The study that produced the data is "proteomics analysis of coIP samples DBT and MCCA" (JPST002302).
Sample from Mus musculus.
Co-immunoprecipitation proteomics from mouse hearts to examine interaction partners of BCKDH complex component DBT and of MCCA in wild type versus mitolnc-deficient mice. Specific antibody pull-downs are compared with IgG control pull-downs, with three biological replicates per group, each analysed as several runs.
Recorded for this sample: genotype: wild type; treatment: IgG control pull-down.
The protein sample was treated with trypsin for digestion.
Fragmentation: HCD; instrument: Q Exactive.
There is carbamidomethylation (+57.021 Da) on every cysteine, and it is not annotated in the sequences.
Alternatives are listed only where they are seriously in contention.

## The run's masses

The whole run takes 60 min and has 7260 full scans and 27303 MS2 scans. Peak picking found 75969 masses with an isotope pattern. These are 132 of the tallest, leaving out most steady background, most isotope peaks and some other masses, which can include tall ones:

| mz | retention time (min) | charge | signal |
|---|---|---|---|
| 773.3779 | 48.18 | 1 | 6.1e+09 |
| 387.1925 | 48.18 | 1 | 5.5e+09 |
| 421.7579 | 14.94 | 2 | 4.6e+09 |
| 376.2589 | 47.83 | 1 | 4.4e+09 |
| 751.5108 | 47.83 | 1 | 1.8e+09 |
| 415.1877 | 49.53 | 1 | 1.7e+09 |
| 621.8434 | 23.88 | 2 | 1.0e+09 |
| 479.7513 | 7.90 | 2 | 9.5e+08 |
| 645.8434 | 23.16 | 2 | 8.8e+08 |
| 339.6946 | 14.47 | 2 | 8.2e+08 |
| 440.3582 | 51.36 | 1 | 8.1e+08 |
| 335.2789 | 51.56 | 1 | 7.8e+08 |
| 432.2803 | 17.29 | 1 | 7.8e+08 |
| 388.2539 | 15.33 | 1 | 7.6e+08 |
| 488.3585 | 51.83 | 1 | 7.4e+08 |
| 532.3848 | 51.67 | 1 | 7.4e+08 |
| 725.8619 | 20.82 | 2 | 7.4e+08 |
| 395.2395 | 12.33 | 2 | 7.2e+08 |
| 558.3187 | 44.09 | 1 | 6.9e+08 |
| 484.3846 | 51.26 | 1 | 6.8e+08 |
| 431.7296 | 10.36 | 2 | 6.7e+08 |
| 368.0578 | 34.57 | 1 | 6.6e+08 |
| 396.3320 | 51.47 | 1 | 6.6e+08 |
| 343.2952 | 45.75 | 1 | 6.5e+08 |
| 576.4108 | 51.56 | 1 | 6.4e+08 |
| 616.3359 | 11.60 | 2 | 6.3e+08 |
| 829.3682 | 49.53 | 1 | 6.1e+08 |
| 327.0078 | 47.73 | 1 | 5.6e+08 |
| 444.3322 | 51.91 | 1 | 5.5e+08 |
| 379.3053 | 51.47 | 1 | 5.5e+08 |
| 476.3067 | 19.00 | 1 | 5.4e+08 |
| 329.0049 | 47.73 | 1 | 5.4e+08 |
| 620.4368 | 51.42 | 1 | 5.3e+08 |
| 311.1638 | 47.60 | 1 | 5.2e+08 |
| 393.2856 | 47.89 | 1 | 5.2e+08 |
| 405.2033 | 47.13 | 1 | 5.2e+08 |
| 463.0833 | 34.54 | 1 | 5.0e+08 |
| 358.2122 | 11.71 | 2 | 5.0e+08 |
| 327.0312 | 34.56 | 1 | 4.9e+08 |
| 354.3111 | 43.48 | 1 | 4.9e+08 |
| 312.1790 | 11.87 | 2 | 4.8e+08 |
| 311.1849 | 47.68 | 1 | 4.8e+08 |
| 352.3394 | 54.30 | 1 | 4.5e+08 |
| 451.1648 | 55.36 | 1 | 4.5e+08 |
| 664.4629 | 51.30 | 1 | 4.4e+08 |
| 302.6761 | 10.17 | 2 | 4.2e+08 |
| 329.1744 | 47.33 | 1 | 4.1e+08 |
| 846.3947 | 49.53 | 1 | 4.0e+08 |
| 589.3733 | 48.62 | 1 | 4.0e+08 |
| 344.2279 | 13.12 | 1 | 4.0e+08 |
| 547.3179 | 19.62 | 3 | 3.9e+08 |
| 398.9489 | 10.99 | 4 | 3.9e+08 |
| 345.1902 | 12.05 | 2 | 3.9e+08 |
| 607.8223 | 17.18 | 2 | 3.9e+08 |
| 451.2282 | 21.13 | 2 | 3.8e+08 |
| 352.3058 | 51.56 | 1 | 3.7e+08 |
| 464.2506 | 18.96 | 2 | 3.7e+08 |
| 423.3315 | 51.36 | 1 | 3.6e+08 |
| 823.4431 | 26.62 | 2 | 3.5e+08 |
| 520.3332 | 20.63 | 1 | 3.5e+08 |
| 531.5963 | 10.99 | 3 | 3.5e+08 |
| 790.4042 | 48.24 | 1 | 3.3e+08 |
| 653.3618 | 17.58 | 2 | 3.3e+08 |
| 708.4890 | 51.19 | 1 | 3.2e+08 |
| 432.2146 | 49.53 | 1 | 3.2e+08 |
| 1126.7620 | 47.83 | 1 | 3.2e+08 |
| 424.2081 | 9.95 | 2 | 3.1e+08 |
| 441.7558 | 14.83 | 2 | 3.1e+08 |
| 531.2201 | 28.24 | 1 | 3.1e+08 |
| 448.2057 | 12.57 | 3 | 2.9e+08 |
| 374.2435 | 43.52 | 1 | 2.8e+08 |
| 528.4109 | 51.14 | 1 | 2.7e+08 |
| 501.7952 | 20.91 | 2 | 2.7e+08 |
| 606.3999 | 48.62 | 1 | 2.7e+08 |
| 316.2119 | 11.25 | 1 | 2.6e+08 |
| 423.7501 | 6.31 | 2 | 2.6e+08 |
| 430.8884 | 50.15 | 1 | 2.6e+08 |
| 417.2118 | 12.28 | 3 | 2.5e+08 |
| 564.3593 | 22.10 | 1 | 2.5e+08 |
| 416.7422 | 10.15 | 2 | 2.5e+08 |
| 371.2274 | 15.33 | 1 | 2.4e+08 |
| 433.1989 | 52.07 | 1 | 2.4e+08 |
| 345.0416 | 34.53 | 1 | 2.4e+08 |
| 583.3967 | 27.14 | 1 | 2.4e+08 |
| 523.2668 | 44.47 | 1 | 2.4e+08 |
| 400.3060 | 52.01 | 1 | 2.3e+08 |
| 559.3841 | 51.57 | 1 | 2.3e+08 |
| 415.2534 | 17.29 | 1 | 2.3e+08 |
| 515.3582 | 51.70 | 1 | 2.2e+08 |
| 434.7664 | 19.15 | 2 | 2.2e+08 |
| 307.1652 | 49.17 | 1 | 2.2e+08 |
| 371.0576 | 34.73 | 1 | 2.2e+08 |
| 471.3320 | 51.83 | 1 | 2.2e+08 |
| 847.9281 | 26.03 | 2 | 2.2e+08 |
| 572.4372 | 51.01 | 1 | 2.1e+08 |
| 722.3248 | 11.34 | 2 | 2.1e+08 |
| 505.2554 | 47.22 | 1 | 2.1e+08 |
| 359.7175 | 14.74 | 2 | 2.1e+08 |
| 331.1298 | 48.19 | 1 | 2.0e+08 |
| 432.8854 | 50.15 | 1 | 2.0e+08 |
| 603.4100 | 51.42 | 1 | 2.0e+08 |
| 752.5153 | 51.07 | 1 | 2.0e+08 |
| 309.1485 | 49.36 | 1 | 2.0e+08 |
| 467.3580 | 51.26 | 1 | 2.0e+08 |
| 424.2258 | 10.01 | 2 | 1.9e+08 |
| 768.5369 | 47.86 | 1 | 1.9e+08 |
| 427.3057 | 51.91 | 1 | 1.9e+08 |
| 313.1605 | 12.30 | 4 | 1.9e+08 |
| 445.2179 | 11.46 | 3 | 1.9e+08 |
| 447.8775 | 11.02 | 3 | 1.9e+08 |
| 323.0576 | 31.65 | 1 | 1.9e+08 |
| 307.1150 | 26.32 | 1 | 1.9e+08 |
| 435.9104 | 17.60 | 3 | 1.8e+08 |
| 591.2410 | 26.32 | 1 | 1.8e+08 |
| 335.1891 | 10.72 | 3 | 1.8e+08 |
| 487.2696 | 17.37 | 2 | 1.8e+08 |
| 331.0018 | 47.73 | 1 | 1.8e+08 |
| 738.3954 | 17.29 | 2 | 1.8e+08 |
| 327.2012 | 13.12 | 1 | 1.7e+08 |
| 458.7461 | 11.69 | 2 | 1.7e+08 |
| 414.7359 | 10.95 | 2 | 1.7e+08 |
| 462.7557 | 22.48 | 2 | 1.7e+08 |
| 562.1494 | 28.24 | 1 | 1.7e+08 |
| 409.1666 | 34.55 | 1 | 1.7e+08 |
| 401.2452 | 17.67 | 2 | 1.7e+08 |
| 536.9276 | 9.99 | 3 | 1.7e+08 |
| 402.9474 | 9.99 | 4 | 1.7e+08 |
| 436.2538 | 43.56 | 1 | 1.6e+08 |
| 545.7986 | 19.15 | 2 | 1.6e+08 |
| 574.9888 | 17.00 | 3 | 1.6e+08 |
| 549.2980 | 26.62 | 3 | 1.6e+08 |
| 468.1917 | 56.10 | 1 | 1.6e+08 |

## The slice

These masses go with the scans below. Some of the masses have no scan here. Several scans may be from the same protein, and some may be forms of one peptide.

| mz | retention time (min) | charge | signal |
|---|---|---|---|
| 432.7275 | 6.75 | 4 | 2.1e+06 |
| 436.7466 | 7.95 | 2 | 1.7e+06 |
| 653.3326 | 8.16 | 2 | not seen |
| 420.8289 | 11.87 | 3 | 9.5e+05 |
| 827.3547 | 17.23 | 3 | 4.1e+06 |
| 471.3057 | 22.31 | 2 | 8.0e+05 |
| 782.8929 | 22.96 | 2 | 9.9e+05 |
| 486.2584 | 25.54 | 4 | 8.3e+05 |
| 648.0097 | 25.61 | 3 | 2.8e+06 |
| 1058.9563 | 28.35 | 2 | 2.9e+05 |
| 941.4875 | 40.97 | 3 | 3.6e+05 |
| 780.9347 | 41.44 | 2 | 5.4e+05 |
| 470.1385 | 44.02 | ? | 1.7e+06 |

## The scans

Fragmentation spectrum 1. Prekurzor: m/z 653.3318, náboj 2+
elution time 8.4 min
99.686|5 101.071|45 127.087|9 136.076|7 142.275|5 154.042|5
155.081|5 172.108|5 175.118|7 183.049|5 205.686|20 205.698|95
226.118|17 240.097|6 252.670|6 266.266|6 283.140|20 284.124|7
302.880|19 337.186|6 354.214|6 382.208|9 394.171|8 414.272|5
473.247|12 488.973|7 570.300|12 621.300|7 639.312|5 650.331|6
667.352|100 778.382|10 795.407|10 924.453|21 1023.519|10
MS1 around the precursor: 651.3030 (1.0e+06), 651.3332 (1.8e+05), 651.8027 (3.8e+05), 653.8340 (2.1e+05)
Fragment ions:
y_1 +R	175.118
y_4 +PSN	473.247
y_5 +P	570.300
y_6 +P	667.352
y_7 +Q	795.407
y_8 +Q[+0.9840]	924.453
y_9 +V	1023.519
b_2 +GP	155.081
b_3 +Q	283.140
b_4 +V	382.208
b_6 +Q[+0.9840]Q	639.312
y_6-NH3	650.331
y_7-NH3	778.382
b_6-H2O	621.300
a_2	127.087
a_4	354.214
internal-PQ	226.118
Q immonium	101.071
Possible identities:
1. GPQVQ[+0.9840]QPPPSNR (95%)

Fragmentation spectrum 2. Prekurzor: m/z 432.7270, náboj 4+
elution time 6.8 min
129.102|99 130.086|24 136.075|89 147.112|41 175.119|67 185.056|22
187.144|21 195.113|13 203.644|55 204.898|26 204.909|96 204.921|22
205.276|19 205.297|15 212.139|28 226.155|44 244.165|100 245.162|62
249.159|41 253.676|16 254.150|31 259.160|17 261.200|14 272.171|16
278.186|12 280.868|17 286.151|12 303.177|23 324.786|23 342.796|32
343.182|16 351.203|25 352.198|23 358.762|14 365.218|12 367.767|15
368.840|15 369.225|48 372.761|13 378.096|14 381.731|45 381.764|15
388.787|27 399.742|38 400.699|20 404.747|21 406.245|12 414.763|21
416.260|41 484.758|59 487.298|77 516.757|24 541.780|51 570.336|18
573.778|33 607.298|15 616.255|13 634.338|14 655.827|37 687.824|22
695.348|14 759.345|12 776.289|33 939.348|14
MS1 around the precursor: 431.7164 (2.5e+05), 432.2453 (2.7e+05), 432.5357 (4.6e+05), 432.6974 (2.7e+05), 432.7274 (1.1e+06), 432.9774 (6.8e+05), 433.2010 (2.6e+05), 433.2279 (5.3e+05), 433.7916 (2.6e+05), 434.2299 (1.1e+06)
Fragment ions:
y_1 +R	175.119
y_2 +P	272.171
y_3 +P	369.225
y_9++	516.757
y_10++ +N	573.778
y_12++ +PM	687.824
b_2++ +KK	129.102
b_4++ +PP	226.155
y_3-NH3	352.198
y_9-CH4SO++	484.758
y_10-CH4SO++	541.780
y_12-CH4SO++	655.827
Possible identities:
1. KKPPMNSMR[+28.0313]GGM[+15.9949]PPR (45%)
2. KKPPMNSM[+15.9949]R[+28.0313]GGMPPR (40%)
3. something unlisted (15%)
Same sequence; the site is what is uncertain.

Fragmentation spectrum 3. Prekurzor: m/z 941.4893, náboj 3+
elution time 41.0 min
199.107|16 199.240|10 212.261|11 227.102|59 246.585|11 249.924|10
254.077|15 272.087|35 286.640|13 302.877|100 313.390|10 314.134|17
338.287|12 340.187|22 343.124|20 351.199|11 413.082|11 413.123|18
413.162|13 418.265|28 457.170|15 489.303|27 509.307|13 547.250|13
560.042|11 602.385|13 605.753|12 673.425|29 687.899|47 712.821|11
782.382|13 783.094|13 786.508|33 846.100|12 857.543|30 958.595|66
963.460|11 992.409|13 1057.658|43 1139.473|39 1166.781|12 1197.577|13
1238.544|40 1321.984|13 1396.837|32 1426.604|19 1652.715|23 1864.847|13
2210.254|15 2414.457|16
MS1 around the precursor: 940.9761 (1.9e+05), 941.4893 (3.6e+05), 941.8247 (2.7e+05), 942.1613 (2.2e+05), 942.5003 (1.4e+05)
Fragment ions:
y_4	418.265
y_5 +A	489.303
y_6 +I	602.385
y_7 +A	673.425
y_8 +L	786.508
y_9 +A	857.543
y_10 +T	958.595
y_11 +V	1057.658
y_14 +PEI	1396.837
b_2 +[+42.0106]-ND	272.087
b_3 +A	343.124
b_4 +N	457.170
b_9	992.409
b_10 +F	1139.473
b_11 +V	1238.544
b_15	1652.715
b_2-H2O	254.077
internal-PE-CO	199.107
internal-PE	227.102
internal-SPE	314.134
internal-PEI	340.187
Possible identities:
1. [+42.0106]-NDANPETHAFVTSPEIVTALAIAGTLK (85%)
2. something unlisted (15%)

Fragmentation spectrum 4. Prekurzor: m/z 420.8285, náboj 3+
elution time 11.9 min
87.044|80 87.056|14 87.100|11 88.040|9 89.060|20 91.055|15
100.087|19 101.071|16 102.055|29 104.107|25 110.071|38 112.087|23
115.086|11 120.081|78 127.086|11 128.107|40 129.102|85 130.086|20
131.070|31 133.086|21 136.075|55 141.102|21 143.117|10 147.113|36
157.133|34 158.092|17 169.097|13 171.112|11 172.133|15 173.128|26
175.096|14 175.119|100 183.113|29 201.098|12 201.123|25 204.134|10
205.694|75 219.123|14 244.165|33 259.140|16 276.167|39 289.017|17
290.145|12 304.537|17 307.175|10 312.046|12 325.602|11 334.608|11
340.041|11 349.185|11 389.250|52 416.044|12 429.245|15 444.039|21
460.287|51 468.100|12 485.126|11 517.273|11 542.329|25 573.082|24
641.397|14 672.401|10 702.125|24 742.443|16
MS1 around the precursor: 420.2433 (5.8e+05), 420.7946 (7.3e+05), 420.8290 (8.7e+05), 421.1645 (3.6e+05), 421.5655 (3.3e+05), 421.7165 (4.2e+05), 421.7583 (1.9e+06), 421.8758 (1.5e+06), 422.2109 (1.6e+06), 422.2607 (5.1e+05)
Fragment ions:
y_1 +R	175.119
y_2 +T	276.167
y_3 +I	389.250
y_4 +A	460.287
b_3 +NM[+15.9949]E[+52.9115]	444.039
b_4 +E	573.082
b_5 +E	702.125
y_1-NH3	158.092
y_2-NH3	259.140
y_5-NH3	542.329
a_1	87.056
a_3	416.044
E immonium	102.055
R-NH3 immonium	112.087
Possible identities:
1. NM[+15.9949]EEEVAITR with an iron(III) ion in place of three protons (+52.911 Da); the site is not settled (90%)

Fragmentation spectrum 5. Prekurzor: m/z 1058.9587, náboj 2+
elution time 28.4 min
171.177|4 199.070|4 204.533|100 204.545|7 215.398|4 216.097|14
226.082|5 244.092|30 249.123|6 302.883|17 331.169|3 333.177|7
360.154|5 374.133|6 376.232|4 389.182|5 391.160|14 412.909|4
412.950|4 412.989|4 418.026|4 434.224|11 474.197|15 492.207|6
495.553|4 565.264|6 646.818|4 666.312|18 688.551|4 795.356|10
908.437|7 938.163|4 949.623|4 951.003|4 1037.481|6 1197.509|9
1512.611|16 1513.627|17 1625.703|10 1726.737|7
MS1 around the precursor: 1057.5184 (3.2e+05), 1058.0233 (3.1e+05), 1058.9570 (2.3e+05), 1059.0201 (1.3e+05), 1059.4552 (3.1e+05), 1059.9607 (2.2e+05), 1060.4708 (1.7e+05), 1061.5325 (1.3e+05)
Fragment ions:
y_3 +GEK	333.177
y_4 +T	434.224
y_5 +M	565.264
y_6 +T	666.312
y_7 +E	795.356
y_8 +L	908.437
y_9 +E	1037.481
y_10 +C	1197.509
y_13 +GEE	1512.611
y_14 +L	1625.703
y_15 +T	1726.737
b_2 +NE	244.092
b_3 +F	391.160
b_4 +T	492.207
b_2-H2O	226.082
b_3-NH3	374.133
b_4-H2O	474.197
a_2	216.097
internal-FT	249.123
y_13 M+1	1513.627
Possible identities:
1. NEFTLGEECELETMTGEK (99%)

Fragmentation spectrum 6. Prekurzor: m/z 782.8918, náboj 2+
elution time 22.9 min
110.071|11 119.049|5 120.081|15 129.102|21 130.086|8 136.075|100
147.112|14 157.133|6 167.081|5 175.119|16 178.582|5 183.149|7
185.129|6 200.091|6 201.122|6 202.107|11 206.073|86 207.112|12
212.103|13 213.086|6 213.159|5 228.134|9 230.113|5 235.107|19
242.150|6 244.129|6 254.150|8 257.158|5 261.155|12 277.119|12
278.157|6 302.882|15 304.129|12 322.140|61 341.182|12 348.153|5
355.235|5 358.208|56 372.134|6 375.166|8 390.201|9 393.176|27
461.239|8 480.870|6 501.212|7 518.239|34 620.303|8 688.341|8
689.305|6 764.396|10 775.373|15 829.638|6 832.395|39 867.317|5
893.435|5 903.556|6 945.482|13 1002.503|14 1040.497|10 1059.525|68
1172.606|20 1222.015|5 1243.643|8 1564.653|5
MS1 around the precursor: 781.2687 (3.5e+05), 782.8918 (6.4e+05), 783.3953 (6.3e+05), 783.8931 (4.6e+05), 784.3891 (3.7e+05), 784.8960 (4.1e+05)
Fragment ions:
y_1 +K	147.112
y_2 +N	261.155
y_3 +P	358.208
y_4 +C	518.239
y_6 +GI	688.341
y_7 +S	775.373
y_8 +G	832.395
y_9 +L	945.482
y_10 +G	1002.503
y_11 +G	1059.525
y_12 +L	1172.606
y_13 +A	1243.643
b_3 +SAY	322.140
b_4 +A	393.176
b_7 +LGG	620.303
y_1-H2O	129.102
y_1-NH3	130.086
y_2-NH3	244.129
y_3-NH3	341.182
y_4-NH3	501.212
b_3-H2O	304.129
b_4-H2O	375.166
internal-AL-CO	157.133
internal-AL	185.129
internal-AY-CO	207.112
internal-PN	212.103
internal-LGG	228.134
internal-AY	235.107
internal-ALG	242.150
internal-CPN	372.134
Y immonium	136.075
Possible identities:
1. SAYALGGLGSGICPNK (99%)

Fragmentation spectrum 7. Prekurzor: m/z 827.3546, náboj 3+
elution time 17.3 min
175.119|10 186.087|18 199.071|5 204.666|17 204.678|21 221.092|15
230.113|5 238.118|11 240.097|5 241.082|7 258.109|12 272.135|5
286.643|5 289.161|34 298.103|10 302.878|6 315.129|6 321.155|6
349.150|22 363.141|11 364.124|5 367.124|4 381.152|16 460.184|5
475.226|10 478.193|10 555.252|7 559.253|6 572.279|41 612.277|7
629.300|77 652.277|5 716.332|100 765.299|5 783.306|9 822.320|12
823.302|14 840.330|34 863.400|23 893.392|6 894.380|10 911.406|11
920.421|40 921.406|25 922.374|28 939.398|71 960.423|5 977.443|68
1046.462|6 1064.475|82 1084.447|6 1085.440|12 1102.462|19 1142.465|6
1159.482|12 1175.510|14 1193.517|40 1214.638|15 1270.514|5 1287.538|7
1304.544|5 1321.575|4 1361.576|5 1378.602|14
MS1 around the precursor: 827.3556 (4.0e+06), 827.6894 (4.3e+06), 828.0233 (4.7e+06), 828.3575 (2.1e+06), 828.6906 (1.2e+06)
Fragment ions:
y_1 +R	175.119
y_2 +N	289.161
y_4 +GE	475.226
y_4++	238.118
y_5 +P	572.279
y_5++	286.643
y_6 +G	629.300
y_7 +S	716.332
y_8 +F	863.400
y_9 +G	920.421
y_10 +G	977.443
y_11 +S	1064.475
y_12 +E	1193.517
y_13 +Q	1321.575
y_14 +G	1378.602
b_3 +QDH	381.152
b_7	783.306
b_8 +G	840.330
b_9 +V	939.398
b_10 +Y	1102.462
b_11 +G	1159.482
b_12 +Q	1287.538
y_2-NH3	272.135
y_5-NH3	555.252
y_6-NH3	612.277
y_10-NH3	960.423
y_11-H2O	1046.462
y_12-H2O	1175.510
y_13-NH3	1304.544
y_14-NH3	1361.576
b_3-H2O	363.141
b_3-NH3	364.124
b_7-H2O	765.299
b_8-H2O	822.320
b_8-NH3	823.302
b_9-NH3	922.374
b_10-H2O	1084.447
b_10-NH3	1085.440
b_11-NH3	1142.465
b_12-NH3	1270.514
a_9	911.406
internal-GQ	186.087
internal-YG	221.092
internal-QE-CO	230.113
internal-QE-H2O	240.097
internal-QE	258.109
internal-GQE	315.129
internal-YGQ	349.150
internal-PSSMG	460.184
internal-YGQE	478.193
internal-PSSMGV	559.253
Possible identities:
1. QDHPSSMGVYGQESGGFSGPGENR (99%)

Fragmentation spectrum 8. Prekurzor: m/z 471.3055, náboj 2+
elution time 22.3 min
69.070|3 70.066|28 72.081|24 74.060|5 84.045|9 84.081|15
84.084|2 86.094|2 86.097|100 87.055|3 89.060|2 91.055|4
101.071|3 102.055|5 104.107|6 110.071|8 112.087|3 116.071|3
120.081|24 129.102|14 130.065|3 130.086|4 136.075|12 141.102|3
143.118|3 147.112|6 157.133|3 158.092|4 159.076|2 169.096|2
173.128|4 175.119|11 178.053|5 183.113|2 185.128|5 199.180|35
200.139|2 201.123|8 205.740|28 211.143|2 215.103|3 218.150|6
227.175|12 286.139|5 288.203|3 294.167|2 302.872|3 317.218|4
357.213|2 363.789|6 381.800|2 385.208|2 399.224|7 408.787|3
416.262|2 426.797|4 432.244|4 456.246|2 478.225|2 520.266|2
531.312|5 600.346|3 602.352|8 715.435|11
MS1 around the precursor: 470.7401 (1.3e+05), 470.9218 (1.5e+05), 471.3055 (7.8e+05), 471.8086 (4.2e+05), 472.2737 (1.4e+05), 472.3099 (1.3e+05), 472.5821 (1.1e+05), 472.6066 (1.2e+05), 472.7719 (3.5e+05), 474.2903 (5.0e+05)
Fragment ions:
y_1 +K	147.112
y_2 +A	218.150
y_3 +V	317.218
y_4 +D	432.244
y_5 +V	531.312
y_6 +A	602.352
y_7 +I	715.435
b_2 +LI	227.175
y_1-H2O	129.102
y_1-NH3	130.086
y_2-H2O	200.139
y_2-NH3	201.123
a_2	199.180
internal-IA-CO	157.133
internal-IA	185.128
internal-VD	215.103
internal-AVD	286.139
internal-AVDV	385.208
internal-IAVD	399.224
V immonium	72.081
K-NH3 immonium	84.081
L/I immonium	86.097
Possible identities:
1. LIIAVDVAK (99%)

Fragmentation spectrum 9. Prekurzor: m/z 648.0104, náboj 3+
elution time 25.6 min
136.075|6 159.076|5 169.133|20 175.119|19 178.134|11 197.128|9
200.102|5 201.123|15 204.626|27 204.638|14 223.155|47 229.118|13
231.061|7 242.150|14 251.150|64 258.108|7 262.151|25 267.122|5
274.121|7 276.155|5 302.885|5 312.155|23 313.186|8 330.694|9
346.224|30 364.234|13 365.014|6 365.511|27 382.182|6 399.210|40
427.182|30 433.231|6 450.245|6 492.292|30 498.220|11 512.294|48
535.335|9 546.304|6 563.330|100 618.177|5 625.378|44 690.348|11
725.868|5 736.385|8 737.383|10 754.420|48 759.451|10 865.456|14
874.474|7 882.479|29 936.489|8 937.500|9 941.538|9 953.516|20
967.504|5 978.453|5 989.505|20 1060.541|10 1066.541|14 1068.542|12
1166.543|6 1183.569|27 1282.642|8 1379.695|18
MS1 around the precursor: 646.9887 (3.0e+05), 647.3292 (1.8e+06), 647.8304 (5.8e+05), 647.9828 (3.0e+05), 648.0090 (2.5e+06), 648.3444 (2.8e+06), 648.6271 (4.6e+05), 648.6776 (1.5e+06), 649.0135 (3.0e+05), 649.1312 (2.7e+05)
Fragment ions:
y_1 +R	175.119
y_2 +S	262.151
y_3 +H	399.210
y_4 +L	512.294
y_5 +I	625.378
y_6 +E	754.420
y_7 +Q	882.479
y_8 +A	953.516
y_9 +D	1068.542
y_10 +D	1183.569
y_11 +V	1282.642
y_12 +P	1379.695
y_12++	690.348
y_13++ +A	725.868
b_2 +HL	251.150
b_3 +L	364.234
b_4 +Q	492.292
b_5 +A	563.330
b_6++ +P	330.694
b_7 +V	759.451
b_8 +D	874.474
b_9 +D	989.505
b_10 +A	1060.541
y_3-NH3	382.182
y_7-NH3	865.456
y_7-NH3++	433.231
y_8-NH3	936.489
y_10-NH3	1166.543
b_3-H2O	346.224
b_5-NH3	546.304
a_2	223.155
a_5	535.335
internal-PV-CO	169.133
internal-PV	197.128
internal-QA	200.102
internal-DD	231.061
internal-LQ	242.150
internal-QE	258.108
internal-PVD	312.155
internal-LQA	313.186
internal-PVDD	427.182
internal-PVDDA	498.220
y_8-NH3 M+1	937.500
Possible identities:
1. HLLQAPVDDAQEILHSR (99%)

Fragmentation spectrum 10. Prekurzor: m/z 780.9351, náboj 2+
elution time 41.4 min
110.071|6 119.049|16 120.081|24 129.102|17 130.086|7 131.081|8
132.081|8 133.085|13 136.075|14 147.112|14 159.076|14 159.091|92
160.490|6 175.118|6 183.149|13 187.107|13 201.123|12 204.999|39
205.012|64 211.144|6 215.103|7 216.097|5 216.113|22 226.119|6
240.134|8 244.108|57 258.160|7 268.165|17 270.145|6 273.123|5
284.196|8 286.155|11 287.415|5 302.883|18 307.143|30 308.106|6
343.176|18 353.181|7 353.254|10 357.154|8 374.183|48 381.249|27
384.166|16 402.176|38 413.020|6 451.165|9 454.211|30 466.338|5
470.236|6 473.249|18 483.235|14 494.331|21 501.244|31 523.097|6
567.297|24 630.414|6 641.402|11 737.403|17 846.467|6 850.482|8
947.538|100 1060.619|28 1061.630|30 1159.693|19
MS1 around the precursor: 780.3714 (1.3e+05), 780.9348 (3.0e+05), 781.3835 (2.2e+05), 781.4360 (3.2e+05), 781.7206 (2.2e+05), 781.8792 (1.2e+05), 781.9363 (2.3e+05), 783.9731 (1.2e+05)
Fragment ions:
y_1 +K	147.112
y_2 +C	307.143
y_3 +F	454.211
y_4 +L	567.297
y_6 +GL	737.403
y_7 +I	850.482
y_8 +P	947.538
y_9 +I	1060.619
y_10 +V	1159.693
b_2 +SA	159.076
b_3 +G	216.097
b_4 +W	402.176
b_5 +V	501.244
y_1-H2O	129.102
y_1-NH3	130.086
b_4-H2O	384.166
b_5-H2O	483.235
a_2	131.081
a_4	374.183
a_5	473.249
internal-IP-CO	183.149
internal-IP	211.144
internal-GW-CO	216.113
internal-GW	244.108
internal-WV-CO	258.160
internal-PIG	268.165
internal-IGL	284.196
internal-WV	286.155
internal-FC	308.106
internal-GWV	343.176
internal-IPIG	381.249
internal-PIGLL	494.331
internal-PIGLLF	641.402
F immonium	120.081
W immonium	159.091
y_9 M+1	1061.630
Possible identities:
1. SAGWVIPIGLLFCK (99%)

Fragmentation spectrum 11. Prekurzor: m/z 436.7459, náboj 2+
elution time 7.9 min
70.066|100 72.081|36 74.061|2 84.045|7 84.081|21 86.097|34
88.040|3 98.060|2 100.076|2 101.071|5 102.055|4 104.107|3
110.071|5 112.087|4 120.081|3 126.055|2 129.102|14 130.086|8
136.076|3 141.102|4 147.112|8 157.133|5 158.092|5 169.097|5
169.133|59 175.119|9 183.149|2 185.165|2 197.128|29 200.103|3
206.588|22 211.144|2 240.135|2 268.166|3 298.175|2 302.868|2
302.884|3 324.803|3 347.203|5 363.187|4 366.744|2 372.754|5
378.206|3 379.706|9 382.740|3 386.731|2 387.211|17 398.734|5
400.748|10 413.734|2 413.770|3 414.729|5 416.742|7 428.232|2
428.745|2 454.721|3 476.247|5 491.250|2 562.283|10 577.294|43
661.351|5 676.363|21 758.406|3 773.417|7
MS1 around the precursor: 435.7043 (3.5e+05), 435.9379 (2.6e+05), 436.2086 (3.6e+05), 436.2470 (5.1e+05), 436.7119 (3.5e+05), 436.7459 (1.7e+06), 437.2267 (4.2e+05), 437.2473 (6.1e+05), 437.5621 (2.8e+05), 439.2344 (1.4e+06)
Fragment ions:
y_1 +R	175.119
y_3 +AT	347.203
y_4 +Q[+0.9840]	476.247
y_5 +T	577.294
y_6 +V	676.363
y_7 +P	773.417
y_7++	387.211
b_2 +VP	197.128
y_1-NH3	158.092
y_7-H2O++	378.206
a_2	169.133
precursor-NH3++	428.232
internal-PVT	298.175
P immonium	70.066
V immonium	72.081
T immonium	74.061
R-NH3 immonium	112.087
Possible identities:
1. VPVTQ[+0.9840]ATR (99%)

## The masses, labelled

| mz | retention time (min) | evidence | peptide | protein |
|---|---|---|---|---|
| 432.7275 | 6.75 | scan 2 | KKPPMNSMR[+28.0313]GGM[+15.9949]PPR (site uncertain) | Ewsr1 |
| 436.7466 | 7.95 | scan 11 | VPVTQ[+0.9840]ATR | Sec23a |
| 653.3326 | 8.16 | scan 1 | GPQVQ[+0.9840]QPPPSNR | Sec23a |
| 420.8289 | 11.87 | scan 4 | NM[+15.9949]EEEVAITR with an iron(III) ion in place of three protons (+52.911 Da); the site is not settled | Ogdh |
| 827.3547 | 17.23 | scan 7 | QDHPSSMGVYGQESGGFSGPGENR | Ewsr1 |
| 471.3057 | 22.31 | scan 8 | LIIAVDVAK | Tnni3k |
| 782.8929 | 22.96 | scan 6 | SAYALGGLGSGICPNK | Cps1 |
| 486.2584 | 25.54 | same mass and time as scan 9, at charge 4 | HLLQAPVDDAQEILHSR | Sec23a |
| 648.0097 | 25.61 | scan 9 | HLLQAPVDDAQEILHSR | Sec23a |
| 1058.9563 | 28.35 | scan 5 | NEFTLGEECELETMTGEK | Fabp1 |
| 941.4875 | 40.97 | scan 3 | [+42.0106]-NDANPETHAFVTSPEIVTALAIAGTLK | Aco2 |
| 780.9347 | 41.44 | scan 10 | SAGWVIPIGLLFCK | Tf |
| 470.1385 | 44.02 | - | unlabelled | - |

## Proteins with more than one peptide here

- Scans 1, 9 and 11: 3 peptides of Protein transport protein Sec23A (Sec23a, Q01405). These scans cover residues 209-228 and 683-699 of its 765 residues.
- Scans 2 and 7: 2 peptides of RNA-binding protein EWS (Ewsr1, Q61545). These scans cover residues 269-292 and 446-460 of its 655 residues.